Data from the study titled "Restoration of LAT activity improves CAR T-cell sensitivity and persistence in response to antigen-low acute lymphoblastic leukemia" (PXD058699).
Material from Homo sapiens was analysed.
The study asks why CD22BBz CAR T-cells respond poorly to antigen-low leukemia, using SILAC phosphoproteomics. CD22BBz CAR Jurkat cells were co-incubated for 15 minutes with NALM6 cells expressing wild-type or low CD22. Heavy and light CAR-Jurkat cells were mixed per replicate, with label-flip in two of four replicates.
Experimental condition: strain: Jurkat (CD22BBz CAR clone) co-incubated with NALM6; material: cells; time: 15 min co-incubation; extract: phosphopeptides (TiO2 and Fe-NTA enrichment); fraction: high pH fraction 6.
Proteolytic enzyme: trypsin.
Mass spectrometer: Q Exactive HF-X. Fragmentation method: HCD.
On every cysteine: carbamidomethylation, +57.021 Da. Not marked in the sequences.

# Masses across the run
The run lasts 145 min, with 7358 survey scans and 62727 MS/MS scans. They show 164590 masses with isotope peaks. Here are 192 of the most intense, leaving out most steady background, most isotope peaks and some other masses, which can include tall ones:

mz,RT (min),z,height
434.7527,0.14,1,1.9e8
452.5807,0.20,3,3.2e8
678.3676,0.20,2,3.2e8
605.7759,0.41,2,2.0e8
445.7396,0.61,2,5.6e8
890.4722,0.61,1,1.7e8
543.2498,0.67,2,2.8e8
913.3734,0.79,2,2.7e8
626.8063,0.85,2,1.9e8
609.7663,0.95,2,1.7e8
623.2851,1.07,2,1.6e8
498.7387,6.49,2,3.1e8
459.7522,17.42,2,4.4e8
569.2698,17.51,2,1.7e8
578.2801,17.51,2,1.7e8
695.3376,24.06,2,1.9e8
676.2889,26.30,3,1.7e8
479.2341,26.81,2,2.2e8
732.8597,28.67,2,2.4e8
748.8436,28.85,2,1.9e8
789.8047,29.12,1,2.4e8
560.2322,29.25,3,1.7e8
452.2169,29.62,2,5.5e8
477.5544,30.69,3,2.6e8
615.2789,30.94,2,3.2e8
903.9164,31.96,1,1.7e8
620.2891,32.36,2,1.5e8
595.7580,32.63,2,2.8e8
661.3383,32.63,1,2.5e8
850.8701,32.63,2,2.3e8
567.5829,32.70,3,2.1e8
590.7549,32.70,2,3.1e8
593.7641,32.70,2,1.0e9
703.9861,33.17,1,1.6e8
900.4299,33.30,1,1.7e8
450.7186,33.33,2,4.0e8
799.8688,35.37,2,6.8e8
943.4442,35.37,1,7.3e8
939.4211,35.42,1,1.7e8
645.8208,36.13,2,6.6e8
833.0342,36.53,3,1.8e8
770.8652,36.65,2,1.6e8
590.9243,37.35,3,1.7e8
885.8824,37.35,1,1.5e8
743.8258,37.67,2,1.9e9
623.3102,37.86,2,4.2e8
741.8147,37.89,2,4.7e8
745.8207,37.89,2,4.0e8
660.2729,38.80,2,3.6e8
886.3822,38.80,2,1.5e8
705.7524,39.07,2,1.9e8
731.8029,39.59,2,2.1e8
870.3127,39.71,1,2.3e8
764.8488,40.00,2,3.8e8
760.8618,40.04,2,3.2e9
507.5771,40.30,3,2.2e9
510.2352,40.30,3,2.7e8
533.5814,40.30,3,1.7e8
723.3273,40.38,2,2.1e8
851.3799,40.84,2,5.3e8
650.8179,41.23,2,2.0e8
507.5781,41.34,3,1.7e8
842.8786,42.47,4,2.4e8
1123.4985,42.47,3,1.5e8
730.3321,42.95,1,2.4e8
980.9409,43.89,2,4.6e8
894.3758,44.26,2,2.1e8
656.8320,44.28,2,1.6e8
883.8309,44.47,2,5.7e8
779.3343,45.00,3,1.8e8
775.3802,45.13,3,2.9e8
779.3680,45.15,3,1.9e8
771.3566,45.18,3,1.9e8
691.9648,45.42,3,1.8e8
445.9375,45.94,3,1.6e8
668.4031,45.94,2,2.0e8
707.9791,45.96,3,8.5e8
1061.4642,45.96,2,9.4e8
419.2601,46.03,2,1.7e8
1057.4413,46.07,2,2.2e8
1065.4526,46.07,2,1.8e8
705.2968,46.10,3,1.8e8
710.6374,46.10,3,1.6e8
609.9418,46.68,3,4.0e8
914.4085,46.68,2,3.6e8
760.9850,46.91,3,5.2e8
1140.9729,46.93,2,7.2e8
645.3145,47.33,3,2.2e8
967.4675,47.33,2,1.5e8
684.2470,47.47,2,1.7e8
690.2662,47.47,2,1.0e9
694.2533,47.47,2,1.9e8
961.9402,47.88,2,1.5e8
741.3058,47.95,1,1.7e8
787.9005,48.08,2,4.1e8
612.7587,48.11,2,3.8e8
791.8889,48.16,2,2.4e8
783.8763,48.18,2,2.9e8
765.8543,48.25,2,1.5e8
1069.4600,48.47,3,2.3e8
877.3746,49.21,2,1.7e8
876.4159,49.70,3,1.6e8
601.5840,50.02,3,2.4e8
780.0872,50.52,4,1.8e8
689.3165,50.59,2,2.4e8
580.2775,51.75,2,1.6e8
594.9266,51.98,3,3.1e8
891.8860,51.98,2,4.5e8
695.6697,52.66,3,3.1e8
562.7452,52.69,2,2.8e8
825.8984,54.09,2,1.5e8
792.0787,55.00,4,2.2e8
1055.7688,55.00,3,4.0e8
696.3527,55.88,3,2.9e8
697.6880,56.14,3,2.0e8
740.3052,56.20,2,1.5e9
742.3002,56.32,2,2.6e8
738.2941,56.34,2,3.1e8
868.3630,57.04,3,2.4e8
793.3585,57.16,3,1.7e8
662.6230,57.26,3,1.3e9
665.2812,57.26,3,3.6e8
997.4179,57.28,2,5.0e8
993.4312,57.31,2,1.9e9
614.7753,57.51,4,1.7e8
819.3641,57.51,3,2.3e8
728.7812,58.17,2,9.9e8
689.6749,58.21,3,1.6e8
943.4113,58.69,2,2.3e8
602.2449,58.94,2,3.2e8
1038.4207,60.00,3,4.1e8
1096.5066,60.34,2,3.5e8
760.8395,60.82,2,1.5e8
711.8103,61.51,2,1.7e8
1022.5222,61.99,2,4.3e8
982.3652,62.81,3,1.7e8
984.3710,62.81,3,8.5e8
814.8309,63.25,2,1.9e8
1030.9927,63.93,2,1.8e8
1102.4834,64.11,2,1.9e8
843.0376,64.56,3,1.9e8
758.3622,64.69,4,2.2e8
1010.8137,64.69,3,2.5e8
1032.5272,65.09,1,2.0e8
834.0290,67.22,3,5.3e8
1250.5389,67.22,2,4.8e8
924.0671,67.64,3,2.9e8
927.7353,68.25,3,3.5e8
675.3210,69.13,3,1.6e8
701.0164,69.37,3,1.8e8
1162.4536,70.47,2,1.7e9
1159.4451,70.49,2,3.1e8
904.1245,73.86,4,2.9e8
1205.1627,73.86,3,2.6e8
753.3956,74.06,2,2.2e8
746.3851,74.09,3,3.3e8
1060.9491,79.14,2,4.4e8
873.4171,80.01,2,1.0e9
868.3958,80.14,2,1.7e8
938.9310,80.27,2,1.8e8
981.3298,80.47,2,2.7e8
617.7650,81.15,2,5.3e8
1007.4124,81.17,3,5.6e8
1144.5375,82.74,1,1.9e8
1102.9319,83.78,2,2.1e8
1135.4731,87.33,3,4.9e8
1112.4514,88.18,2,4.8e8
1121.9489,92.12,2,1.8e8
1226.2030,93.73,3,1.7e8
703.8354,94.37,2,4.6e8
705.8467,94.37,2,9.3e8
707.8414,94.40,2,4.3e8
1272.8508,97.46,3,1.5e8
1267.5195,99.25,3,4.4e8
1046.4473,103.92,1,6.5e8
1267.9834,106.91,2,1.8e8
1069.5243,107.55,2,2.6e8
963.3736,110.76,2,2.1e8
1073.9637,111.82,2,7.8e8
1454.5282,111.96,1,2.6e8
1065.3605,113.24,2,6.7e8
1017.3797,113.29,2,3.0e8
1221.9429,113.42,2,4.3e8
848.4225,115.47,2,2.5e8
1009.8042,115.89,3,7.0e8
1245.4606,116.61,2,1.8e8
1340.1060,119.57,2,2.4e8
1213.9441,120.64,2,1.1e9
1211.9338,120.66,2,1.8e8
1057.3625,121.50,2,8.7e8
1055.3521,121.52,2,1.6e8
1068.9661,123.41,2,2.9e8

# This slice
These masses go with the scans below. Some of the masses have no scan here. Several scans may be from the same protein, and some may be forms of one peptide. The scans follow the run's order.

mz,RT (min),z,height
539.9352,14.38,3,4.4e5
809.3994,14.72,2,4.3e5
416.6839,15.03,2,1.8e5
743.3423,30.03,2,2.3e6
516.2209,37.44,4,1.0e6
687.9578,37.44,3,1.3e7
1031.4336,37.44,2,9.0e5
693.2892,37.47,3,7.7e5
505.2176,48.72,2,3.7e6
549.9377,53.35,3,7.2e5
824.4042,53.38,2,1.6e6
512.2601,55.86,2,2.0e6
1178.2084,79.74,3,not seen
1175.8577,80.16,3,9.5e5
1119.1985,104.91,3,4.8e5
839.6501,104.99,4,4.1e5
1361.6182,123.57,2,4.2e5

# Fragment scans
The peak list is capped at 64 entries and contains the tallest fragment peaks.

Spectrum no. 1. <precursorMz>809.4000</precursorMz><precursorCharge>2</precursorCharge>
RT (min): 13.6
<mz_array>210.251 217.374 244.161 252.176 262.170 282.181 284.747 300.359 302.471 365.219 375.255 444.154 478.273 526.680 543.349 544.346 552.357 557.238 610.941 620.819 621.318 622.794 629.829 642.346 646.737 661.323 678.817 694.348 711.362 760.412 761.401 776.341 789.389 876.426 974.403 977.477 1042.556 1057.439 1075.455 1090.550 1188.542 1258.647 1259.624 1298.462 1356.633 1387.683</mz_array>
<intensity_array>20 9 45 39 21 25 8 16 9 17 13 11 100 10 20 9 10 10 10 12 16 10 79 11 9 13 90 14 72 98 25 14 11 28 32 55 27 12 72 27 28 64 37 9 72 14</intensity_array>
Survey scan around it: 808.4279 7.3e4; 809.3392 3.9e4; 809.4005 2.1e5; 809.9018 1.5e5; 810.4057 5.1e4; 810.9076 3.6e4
Plausible peptides:
1. K[+4.0251]EPAITSQNS[+79.9663]PEAR[+6.0201] | 98%
Annotated peaks: 478.273 y4, 760.412 p-H3PO4++, 678.817 y12++, 629.829 y12-H3PO4++, 1356.633 y12, 1075.455 y9, 1258.647 y12-H3PO4, 977.477 y9-H3PO4, 244.161 b2-H2O, 252.176 y2, 974.403 y8, 1188.542 y10, 876.426 y8-H3PO4, 1090.550 y10-H3PO4, 1042.556 b10-H3PO4, 282.181 internal PAI, 262.170 b2, 543.349 b5, 694.348 y13-H3PO4++, 1387.683 y13-H3PO4, 1057.439 y9-H2O, 789.389 y7-H3PO4

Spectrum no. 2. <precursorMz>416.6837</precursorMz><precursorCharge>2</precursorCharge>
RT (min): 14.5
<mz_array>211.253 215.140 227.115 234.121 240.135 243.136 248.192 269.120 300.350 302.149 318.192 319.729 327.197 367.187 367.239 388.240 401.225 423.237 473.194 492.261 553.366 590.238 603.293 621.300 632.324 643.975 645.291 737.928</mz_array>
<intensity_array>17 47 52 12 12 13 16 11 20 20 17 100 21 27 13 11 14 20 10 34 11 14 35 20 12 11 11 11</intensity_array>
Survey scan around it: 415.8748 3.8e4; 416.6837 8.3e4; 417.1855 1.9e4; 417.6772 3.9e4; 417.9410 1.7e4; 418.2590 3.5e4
Plausible peptides:
1. LES[+79.9663]PVAH | 99%
Annotated peaks: 227.115 y2, 215.140 a2, 492.261 y5-H3PO4, 423.237 y4, 621.300 y6-H3PO4, 590.238 y5, 243.136 b2

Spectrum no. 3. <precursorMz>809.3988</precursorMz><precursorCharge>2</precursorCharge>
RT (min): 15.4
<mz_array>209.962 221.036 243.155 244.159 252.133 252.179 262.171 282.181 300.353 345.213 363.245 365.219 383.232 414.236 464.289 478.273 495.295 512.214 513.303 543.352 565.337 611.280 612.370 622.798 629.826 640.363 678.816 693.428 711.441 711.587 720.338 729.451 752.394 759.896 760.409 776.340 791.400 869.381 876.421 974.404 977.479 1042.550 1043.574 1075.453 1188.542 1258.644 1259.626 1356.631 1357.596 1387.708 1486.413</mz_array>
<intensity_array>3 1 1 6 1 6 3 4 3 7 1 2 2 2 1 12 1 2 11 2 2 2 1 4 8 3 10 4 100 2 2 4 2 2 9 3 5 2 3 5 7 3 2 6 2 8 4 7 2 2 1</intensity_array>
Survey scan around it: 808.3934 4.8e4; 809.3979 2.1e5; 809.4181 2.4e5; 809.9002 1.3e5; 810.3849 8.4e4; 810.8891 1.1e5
Same precursor as scan 1, but 2 min later. Shared peaks include scan 1's b5, y2, y4, y8, y9, y10, y12 and y12++.
Plausible peptides:
1. K[+4.0251]EPAITSQNS[+79.9663]PEAR[+6.0201] | 90%
2. K[+4.0251]EPAITS[+79.9663]QNSPEAR[+6.0201] | 10%
Annotated peaks (best match): 478.273 y4, 678.816 y12++, 760.409 p-H3PO4++, 629.826 y12-H3PO4++, 1258.644 y12-H3PO4, 977.479 y9-H3PO4, 1356.631 y12, 252.179 y2, 1075.453 y9, 244.159 b2-H2O, 974.404 y8, 282.181 internal PAI, 1042.550 b10-H3PO4, 262.171 b2, 876.421 y8-H3PO4, 1188.542 y10, 383.232 internal PAIT, 1387.708 y13-H3PO4, 543.352 b5

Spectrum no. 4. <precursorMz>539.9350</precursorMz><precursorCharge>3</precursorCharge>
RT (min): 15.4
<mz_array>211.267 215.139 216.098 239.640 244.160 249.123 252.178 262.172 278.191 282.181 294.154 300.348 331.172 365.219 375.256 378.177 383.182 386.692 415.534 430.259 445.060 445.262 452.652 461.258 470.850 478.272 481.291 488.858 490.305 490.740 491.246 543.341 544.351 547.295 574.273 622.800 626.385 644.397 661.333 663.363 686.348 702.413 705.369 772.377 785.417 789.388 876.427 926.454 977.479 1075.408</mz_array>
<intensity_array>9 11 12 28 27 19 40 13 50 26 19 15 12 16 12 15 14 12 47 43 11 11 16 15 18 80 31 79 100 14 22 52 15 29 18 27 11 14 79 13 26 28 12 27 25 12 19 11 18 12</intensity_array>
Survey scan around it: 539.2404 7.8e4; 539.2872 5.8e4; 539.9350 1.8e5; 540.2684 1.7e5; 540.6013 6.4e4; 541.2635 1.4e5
The same neutral mass as scan 3, at another charge and at about the same time. Shared peaks include scan 3's b2, b5, y2 and y4.
Plausible peptides:
1. K[+4.0251]EPAITSQNS[+79.9663]PEAR[+6.0201] | 85%
Annotated peaks: 478.272 y4, 661.333 y6-H3PO4, 543.341 b5, 430.259 b4, 252.178 y2, 547.295 y5-H3PO4, 239.640 y4++, 244.160 b2-H2O, 282.181 internal PAI, 876.427 y8-H3PO4, 977.479 y9-H3PO4, 644.397 b6, 262.172 b2, 789.388 y7-H3PO4, 331.172 y6-H3PO4++, 626.385 b6-H2O

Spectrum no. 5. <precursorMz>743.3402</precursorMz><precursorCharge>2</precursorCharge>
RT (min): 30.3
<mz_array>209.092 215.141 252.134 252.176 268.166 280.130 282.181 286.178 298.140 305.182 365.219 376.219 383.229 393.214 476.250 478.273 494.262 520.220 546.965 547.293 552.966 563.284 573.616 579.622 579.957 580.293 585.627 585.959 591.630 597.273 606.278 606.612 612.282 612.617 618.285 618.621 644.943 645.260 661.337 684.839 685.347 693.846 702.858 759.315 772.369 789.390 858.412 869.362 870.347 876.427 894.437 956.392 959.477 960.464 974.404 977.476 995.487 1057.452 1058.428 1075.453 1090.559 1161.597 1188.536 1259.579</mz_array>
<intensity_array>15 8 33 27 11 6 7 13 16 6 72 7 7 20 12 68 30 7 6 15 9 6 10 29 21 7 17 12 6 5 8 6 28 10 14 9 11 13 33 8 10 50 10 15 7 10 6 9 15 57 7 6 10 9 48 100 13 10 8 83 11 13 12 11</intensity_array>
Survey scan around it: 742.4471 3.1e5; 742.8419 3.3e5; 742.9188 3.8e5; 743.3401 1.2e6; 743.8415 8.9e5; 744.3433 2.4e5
Compared with scan 3, this peptide measures about 132.12 Da lighter. The peaks in common include scan 3's y2, y4, y8, y9 and y10.
Plausible peptides:
1. EPAITSQNS[+79.9663]PEAR[+6.0201] | 99%
Annotated peaks: 977.476 y9-H3PO4, 1075.453 y9, 478.273 y4, 876.427 y8-H3PO4, 974.404 y8, 661.337 y6-H3PO4, 494.262 b5-H2O, 252.176 y2, 393.214 b4-H2O, 298.140 b3, 547.293 y5-H3PO4, 209.092 b2-H2O, 870.347 y7-NH3, 759.315 y6, 286.178 internal AIT, 1161.597 y11-H3PO4, 1188.536 y10, 1090.559 y10-H3PO4, 1259.579 y11, 268.166 internal AIT-H2O, 789.390 y7-H3PO4, 869.362 y7-H2O, 215.141 internal IT, 1058.428 y9-NH3, 282.181 internal PAI, 383.229 internal PAIT, 280.130 b3-H2O, 956.392 y8-H2O

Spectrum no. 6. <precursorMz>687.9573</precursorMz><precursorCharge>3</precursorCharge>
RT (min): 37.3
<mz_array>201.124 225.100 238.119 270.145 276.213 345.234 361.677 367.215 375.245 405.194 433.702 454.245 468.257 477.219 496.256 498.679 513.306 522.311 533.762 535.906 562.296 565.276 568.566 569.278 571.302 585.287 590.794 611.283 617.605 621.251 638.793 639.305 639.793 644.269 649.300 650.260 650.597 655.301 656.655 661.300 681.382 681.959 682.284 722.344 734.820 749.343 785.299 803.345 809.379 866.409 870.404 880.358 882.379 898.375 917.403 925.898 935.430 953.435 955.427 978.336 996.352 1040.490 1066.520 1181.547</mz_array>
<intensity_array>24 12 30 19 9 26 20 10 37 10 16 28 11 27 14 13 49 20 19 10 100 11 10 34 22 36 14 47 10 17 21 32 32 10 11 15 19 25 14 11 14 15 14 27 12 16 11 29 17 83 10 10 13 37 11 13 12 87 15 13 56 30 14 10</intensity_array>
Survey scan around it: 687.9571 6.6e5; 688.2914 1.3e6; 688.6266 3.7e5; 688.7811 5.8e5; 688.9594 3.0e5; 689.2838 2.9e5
Plausible peptides:
1. LSSAHS[+79.9663]MSDLSGSHMSSEK[+4.0251] | 90%
2. LSSAHSMS[+79.9663]DLSGSHMSSEK[+4.0251] | 10%
Annotated peaks (best match): 953.435 y9, 866.409 y8, 996.352 b9, 898.375 b9-H3PO4, 585.287 y5, 803.345 y15-H3PO4++, 454.245 y4, 477.219 y9++, 722.344 y6, 655.301 p-H3PO4+++, 201.124 b2, 361.677 y6++, 650.597 y18+++ isotope, 533.762 y10++, 270.145 b3-H2O, 809.379 y7, 621.251 y17+++, 433.702 y8++, 681.959 p-H2O+++, 650.260 y18+++, 682.284 p-NH3+++, 1066.520 y10, 496.256 b5, 498.679 b9++, 978.336 b9-H2O, 925.898 y18-H3PO4++, 882.379 y17-H3PO4++, 734.820 y14-H3PO4++, 935.430 y9-H2O, 225.100 internal SH, 565.276 b6-H3PO4, 468.257 a5, 405.194 y7++, 1181.547 y11, 367.215 y3

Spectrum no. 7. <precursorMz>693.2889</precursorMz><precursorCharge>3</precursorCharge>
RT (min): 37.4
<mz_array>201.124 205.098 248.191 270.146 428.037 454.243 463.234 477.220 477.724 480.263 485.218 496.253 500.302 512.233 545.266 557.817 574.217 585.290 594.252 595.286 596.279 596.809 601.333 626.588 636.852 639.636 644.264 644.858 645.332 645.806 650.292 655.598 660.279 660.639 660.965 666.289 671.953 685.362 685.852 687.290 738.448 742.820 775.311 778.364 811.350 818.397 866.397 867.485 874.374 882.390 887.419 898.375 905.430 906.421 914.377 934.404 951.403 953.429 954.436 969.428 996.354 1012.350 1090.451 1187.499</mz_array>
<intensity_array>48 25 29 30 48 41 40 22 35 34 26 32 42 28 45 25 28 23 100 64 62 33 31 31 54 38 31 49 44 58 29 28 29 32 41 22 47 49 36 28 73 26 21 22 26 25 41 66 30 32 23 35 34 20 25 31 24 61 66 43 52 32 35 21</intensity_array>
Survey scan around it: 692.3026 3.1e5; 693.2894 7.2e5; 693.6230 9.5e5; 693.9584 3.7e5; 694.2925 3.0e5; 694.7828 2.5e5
Compared with scan 6, the neutral mass is about 15.99 Da heavier. The peaks in common include scan 6's b2, b5, y4, y5, y8, y9 and y9++. Shifted by that mass, divided by the ion's charge: that scan's b9 to 1012.350, y17+++ to 626.588, y18+++ to 655.598.
Plausible peptides:
1. LSSAHS[+79.9663]M[+15.9949]SDLSGSHMSSEK[+4.0251] | 55%
2. LSSAHSM[+15.9949]S[+79.9663]DLSGSHMSSEK[+4.0251] | 25%
3. LSSAHS[+79.9663]MSDLSGSHM[+15.9949]SSEK[+4.0251] | 10%
Annotated peaks (best match): 954.436 y9 isotope, 953.429 y9, 201.124 b2, 671.953 p-CH4SO+++, 454.243 y4, 866.397 y8, 1012.350 b9, 496.253 b5, 660.639 p-H3PO4+++, 626.588 y17+++, 270.146 b3-H2O, 687.290 p-H2O+++, 655.598 y18+++, 811.350 y15-H3PO4++, 742.820 y14-H3PO4++, 914.377 b9-H3PO4, 585.290 y5, 477.220 y9++

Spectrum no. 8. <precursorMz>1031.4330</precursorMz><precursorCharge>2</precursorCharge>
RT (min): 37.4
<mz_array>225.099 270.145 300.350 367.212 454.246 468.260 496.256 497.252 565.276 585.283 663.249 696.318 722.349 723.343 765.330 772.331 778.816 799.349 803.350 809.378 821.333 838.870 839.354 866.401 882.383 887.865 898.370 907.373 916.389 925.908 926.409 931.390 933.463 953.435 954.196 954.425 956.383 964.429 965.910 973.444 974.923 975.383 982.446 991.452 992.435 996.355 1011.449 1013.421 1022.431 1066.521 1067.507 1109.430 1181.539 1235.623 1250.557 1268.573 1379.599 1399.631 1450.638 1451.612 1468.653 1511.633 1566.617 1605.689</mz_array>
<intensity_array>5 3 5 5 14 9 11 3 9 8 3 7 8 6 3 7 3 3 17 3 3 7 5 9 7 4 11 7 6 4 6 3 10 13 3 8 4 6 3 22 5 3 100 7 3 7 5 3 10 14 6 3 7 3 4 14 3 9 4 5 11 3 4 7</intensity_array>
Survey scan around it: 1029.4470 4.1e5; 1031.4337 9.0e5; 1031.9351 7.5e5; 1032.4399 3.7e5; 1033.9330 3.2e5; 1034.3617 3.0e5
Same neutral mass as scan 6, in a different charge state and at about the same time. Recurring here: that scan's y4, y5, y6, y7, y8, y9, y10 and y11.
Plausible peptides:
1. LSSAHS[+79.9663]MSDLSGSHMSSEK[+4.0251] | 99%
Annotated peaks: 982.446 p-H3PO4++, 803.350 y15-H3PO4++, 454.246 y4, 1066.521 y10, 1268.573 y12, 953.435 y9, 496.256 b5, 898.370 b9-H3PO4, 1468.653 y14-H3PO4, 1022.431 p-H2O++, 565.276 b6-H3PO4, 866.401 y8, 468.260 a5, 1399.631 y13, 722.349 y6, 585.283 y5, 696.318 b7-H3PO4, 882.383 y17-H3PO4++, 996.355 b9, 838.870 y16-H3PO4++, 907.373 b18-H3PO4++, 1181.539 y11, 1605.689 y15-H3PO4, 926.409 y18-H3PO4++ isotope, 367.212 y3, 1011.449 b10-H3PO4, 225.099 internal SH, 1566.617 y14, 1250.557 y12-H2O, 925.908 y18-H3PO4++, 887.865 y16++, 956.383 b18++, 1379.599 b14-H3PO4, 809.378 y7, 799.349 b16-H3PO4++, 1109.430 b10, 663.249 b6, 270.145 b3-H2O, 931.390 y17++

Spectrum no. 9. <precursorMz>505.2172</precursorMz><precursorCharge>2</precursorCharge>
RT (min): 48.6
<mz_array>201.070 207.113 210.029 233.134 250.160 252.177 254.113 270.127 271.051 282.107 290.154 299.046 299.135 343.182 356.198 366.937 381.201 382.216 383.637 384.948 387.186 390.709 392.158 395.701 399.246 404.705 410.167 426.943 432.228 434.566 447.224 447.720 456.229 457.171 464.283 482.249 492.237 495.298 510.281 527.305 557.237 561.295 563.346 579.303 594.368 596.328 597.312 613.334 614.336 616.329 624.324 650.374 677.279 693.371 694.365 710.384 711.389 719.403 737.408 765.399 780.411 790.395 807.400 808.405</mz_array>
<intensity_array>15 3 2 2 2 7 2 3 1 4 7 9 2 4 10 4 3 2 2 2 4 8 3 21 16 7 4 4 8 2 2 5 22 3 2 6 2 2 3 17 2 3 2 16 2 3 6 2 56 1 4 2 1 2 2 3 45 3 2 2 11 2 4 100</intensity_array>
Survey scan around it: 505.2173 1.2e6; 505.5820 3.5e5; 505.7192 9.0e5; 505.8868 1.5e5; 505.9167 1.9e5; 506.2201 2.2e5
Plausible peptides:
1. MS[+79.9663]PSQFAR[+6.0201] | 99%
Annotated peaks: 614.336 y5, 711.389 y6, 456.229 p-H3PO4++, 527.305 y4, 399.246 y3, 201.070 b2-H3PO4, 780.411 y7-H3PO4, 356.198 y6++, 299.046 b2, 390.709 y7-H3PO4++, 252.177 y2, 597.312 y5-NH3, 596.328 y5-H2O, 510.281 y4-NH3, 694.365 y6-NH3, 382.216 y3-NH3, 271.051 a2

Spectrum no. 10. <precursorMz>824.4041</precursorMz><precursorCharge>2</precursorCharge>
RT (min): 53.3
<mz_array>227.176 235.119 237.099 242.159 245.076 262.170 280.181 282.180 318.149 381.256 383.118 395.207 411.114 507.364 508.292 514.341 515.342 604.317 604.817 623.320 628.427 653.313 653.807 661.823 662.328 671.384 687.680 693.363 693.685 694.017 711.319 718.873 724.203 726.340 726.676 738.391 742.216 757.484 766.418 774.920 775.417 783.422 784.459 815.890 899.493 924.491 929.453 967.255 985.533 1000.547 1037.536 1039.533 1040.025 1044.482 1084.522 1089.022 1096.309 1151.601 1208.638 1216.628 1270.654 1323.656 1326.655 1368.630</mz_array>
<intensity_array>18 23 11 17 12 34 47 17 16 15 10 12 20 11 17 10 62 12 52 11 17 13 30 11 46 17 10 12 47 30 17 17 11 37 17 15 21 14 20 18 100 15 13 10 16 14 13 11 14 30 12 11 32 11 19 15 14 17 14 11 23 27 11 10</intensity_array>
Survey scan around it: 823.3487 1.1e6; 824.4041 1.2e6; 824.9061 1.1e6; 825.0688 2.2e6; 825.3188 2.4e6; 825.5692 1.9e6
Plausible peptides:
1. LLDGPS[+79.9663]TEK[+4.0251]DLDEK[+4.0251] | 95%
Annotated peaks: 775.417 p-H3PO4++, 604.817 y11-H3PO4++, 280.181 y2, 662.328 y12-H3PO4++, 262.170 y2-H2O, 653.807 y11++, 1323.656 y12-H3PO4, 1270.654 b12-H3PO4, 227.176 b2, 508.292 y4, 1151.601 y10-H3PO4, 718.873 y13-H3PO4++, 711.319 y12++, 985.533 y8, 395.207 y3, 623.320 y5, 815.890 p-NH3++, 1368.630 b12

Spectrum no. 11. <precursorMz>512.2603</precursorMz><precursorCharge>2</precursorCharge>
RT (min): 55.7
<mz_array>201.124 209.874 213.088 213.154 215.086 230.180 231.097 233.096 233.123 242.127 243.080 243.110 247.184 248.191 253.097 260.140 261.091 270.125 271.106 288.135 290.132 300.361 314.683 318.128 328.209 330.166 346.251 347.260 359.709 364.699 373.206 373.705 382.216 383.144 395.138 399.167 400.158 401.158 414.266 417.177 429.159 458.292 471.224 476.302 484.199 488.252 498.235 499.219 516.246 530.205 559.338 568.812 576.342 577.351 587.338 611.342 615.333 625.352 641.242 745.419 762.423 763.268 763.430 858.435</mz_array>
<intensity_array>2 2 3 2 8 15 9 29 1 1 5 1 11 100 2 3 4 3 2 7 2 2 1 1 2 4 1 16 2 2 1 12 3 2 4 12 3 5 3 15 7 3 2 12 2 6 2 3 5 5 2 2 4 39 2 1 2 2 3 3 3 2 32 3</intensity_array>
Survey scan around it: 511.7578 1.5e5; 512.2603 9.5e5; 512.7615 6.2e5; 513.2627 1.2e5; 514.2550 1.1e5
Plausible peptides:
1. EMWTEVPK[+4.0251] | 99%
Annotated peaks: 248.191 y2, 577.351 y5, 763.430 y6, 233.096 a2, 347.260 y3, 230.180 y2-H2O, 417.177 internal WTE, 373.705 y6-NH3++, 399.167 internal WTE-H2O, 476.302 y4, 231.097 internal TE, 429.159 b3-H2O, 288.135 internal WT, 516.246 internal WTEV, 530.205 b4-H2O, 243.080 b2-H2O, 330.166 internal TEV, 261.091 b2, 260.140 internal WT-CO, 458.292 y4-H2O, 270.125 internal WT-H2O, 213.088 internal TE-H2O, 382.216 y6++, 745.419 y6-H2O, 290.132 internal MW-CO, 559.338 y5-H2O, 318.128 internal MW

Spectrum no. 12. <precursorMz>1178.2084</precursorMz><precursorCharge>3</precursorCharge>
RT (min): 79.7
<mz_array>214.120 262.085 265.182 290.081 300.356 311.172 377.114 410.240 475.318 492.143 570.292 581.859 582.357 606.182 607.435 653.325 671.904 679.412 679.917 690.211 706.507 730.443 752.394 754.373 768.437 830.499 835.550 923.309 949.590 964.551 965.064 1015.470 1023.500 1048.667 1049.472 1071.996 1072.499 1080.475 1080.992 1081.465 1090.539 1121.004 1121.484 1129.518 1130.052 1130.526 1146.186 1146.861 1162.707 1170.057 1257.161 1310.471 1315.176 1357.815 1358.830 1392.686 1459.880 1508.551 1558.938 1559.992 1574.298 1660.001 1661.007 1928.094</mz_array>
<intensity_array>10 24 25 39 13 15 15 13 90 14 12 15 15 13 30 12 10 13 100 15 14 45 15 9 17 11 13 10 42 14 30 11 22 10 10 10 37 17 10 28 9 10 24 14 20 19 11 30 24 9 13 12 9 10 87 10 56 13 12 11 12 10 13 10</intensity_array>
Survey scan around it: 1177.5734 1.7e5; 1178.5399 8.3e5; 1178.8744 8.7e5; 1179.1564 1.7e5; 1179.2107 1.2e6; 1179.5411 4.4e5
Plausible peptides:
1. CESDNTTNGCGLES[+79.9663]PGNTVTPVNVNEVK[+4.0251]PINK[+4.0251] | 95%
Annotated peaks: 679.917 y12++, 475.318 y4, 1358.830 y12, 1459.880 y13, 730.443 y13++, 949.590 y8, 290.081 b2, 607.435 y5, 265.182 y2, 262.085 a2, 1162.707 y10, 377.114 b3, 690.211 b6-NH3, 311.172 internal PVN, 582.357 y10++ isotope, 581.859 y10++, 492.143 b4, 964.551 y18++, 706.507 y6, 1257.161 y24-H3PO4++, 410.240 internal PVNV, 1661.007 y15 isotope, 835.550 y7, 606.182 b5, 1558.938 y14, 653.325 internal PVNVNE, 570.292 internal PGNTVT, 830.499 y15++, 214.120 internal VN, 1048.667 y9, 1660.001 y15, 1928.094 y18

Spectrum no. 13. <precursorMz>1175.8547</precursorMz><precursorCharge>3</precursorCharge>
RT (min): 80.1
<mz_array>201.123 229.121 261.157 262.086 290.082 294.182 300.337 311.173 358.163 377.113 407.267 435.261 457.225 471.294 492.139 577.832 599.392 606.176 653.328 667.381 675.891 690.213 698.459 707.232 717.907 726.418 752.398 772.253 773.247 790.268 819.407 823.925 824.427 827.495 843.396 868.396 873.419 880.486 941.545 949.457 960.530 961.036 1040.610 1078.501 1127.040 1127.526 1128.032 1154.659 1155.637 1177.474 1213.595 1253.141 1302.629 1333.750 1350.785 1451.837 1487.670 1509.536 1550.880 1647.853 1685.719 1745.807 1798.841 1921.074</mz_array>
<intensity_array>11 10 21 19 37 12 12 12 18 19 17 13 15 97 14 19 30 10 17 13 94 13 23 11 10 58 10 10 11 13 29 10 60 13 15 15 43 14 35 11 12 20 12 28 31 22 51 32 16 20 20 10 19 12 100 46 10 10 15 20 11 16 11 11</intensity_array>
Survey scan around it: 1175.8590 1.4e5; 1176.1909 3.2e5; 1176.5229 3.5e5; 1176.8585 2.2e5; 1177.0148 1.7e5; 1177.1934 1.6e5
Against scan 12, this peptide measures about 7.06 Da lighter. Recurring here: scan 12's b2, b3, b4 and b5.
Plausible peptides:
1. CESDNTTN[+0.9840]GCGLES[+79.9663]PGNTVTPVNVNEVKPINK | 65%
2. CESDNTTNGCGLES[+79.9663]PGN[+0.9840]TVTPVNVNEVKPINK | 20%
Annotated peaks (best match): 1350.785 y12, 471.294 y4, 675.891 y12++, 726.418 y13++, 1451.837 y13, 290.082 b2, 941.545 y8, 1154.659 y10, 599.392 y5, 698.459 y6, 261.157 y2, 961.036 y18++ isotope, 262.086 a2, 377.113 b3, 577.832 y10++, 653.328 internal PVNVNE, 1550.880 y14, 492.139 b4, 827.495 y7, 667.381 y12-NH3++, 690.213 b6-NH3, 790.268 b7-H2O, 960.530 y18++, 1040.610 y9, 311.173 internal PVN, 1333.750 y12-NH3, 707.232 b6, 201.123 internal TV, 606.176 b5, 229.121 internal EV, 1253.141 y24-H3PO4++, 717.907 y13-NH3++

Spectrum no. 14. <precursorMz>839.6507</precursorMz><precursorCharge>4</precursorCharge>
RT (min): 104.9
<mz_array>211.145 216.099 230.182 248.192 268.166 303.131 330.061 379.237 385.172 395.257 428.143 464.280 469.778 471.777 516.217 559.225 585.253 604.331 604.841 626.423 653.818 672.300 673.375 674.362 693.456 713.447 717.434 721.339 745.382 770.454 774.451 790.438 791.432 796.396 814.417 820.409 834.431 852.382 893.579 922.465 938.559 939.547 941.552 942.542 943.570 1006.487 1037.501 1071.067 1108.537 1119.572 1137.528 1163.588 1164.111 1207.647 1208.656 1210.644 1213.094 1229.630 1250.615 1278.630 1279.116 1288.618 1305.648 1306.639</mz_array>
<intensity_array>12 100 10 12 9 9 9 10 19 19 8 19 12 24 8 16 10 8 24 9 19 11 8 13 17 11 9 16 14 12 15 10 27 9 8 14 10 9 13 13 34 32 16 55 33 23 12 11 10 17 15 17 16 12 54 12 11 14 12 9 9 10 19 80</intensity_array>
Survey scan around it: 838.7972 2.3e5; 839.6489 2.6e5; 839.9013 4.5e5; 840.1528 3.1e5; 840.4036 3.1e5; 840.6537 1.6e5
Plausible peptides:
1. SQSDDGPIMWVR[+6.0201]PGEQM[+15.9949]IPTADMPK[+4.0251]S[+79.9663]PFK[+4.0251] | 85%
Annotated peaks: 216.099 b2, 1306.639 y11, 1208.656 y11-H3PO4, 791.432 y6, 604.841 y11-H3PO4++, 464.280 y4-H3PO4, 385.172 internal PTAD, 395.257 y3, 653.818 y11++, 693.456 y6-H3PO4, 1164.111 y20-H3PO4++, 1229.630 y21-H3PO4++, 922.465 y7, 211.145 internal PI, 1037.501 y8, 672.300 internal PGEQM[+15.9949]I, 1213.094 y20++, 1108.537 y9, 230.182 internal PK[+4.0251], 1288.618 y11-H2O, 303.131 b3, 268.166 internal GPI, 1278.630 y21++, 516.217 internal PTADM

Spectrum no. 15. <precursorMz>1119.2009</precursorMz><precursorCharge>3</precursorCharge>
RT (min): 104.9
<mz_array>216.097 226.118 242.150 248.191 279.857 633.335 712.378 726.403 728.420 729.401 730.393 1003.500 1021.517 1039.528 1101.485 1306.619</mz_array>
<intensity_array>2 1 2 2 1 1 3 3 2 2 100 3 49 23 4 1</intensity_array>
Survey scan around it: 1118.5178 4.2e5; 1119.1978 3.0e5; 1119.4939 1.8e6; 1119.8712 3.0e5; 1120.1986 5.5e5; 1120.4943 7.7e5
Plausible peptides:
1. SQSDDGPIMWVR[+6.0201]PGEQM[+15.9949]IPTADMPK[+4.0251]S[+79.9663]PFK[+4.0251] | 25%
2. SQSDDGPIM[+15.9949]WVR[+6.0201]PGEQMIPTADMPK[+4.0251]S[+79.9663]PFK[+4.0251] | 25%
3. SQSDDGPIMWVR[+6.0201]PGEQMIPTADM[+15.9949]PK[+4.0251]S[+79.9663]PFK[+4.0251] | 5%
Annotated peaks (best match): 216.097 b2, 1306.619 y11

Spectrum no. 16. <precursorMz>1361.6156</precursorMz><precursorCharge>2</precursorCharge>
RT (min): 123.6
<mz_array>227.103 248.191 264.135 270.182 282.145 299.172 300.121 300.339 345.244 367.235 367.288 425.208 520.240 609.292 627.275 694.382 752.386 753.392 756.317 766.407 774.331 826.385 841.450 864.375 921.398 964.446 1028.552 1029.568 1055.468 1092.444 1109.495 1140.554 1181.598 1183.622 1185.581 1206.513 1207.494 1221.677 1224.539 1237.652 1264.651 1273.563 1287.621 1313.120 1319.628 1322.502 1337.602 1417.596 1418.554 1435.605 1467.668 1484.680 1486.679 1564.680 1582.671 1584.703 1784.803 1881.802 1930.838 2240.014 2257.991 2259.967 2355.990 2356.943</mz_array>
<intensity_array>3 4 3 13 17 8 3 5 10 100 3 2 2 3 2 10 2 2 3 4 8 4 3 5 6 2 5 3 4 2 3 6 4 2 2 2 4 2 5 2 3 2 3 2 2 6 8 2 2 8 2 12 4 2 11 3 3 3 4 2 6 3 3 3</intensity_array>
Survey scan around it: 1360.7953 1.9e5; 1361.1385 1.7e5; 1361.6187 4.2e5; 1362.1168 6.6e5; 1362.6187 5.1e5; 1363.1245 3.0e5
Plausible peptides: unknown

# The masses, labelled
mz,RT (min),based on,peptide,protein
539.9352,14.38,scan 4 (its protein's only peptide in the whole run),K[+4.0251]EPAITSQNS[+79.9663]PEAR[+6.0201],TCEA1 (rests on one peptide)
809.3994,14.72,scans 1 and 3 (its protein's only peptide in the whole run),K[+4.0251]EPAITSQNS[+79.9663]PEAR[+6.0201],TCEA1 (rests on one peptide)
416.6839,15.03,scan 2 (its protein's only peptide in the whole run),LES[+79.9663]PVAH,SYVN1 (rests on one peptide)
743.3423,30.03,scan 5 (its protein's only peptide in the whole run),EPAITSQNS[+79.9663]PEAR[+6.0201],TCEA1 (rests on one peptide)
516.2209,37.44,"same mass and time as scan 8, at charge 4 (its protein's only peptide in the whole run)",LSSAHS[+79.9663]MSDLSGSHMSSEK[+4.0251],RAB11FIP2 (rests on one peptide)
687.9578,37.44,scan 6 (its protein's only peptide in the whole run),LSSAHS[+79.9663]MSDLSGSHMSSEK[+4.0251] (site uncertain),RAB11FIP2 (rests on one peptide)
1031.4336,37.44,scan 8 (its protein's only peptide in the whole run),LSSAHS[+79.9663]MSDLSGSHMSSEK[+4.0251],RAB11FIP2 (rests on one peptide)
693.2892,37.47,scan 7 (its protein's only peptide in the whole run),LSSAHS[+79.9663]M[+15.9949]SDLSGSHMSSEK[+4.0251] (site uncertain),RAB11FIP2 (rests on one peptide)
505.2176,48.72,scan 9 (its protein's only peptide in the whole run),MS[+79.9663]PSQFAR[+6.0201],PATL1 (rests on one peptide)
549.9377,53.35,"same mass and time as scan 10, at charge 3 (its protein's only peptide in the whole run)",LLDGPS[+79.9663]TEK[+4.0251]DLDEK[+4.0251],TCEA1 (rests on one peptide)
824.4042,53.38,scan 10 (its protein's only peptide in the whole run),LLDGPS[+79.9663]TEK[+4.0251]DLDEK[+4.0251],TCEA1 (rests on one peptide)
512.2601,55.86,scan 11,EMWTEVPK[+4.0251],SNRPD2
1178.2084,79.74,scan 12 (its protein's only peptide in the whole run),CESDNTTNGCGLES[+79.9663]PGNTVTPVNVNEVK[+4.0251]PINK[+4.0251],USP1 (rests on one peptide)
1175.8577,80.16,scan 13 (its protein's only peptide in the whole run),CESDNTTN[+0.9840]GCGLES[+79.9663]PGNTVTPVNVNEVKPINK (uncertain),USP1 (rests on one peptide)
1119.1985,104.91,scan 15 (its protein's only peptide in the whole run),SQSDDGPIMWVR[+6.0201]PGEQM[+15.9949]IPTADMPK[+4.0251]S[+79.9663]PFK[+4.0251] (only a guess),"RSBN1, if the peptide is right (rests on one peptide)"
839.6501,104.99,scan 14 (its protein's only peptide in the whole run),SQSDDGPIMWVR[+6.0201]PGEQM[+15.9949]IPTADMPK[+4.0251]S[+79.9663]PFK[+4.0251],RSBN1 (rests on one peptide)
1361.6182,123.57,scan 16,unassigned,-

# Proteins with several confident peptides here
- Scans 1, 3, 4, 5 and 10: 3 peptides of Transcription elongation factor A protein 1 (TCEA1, P23193). These scans cover residues 76-89 and 91-104 of its 301 residues.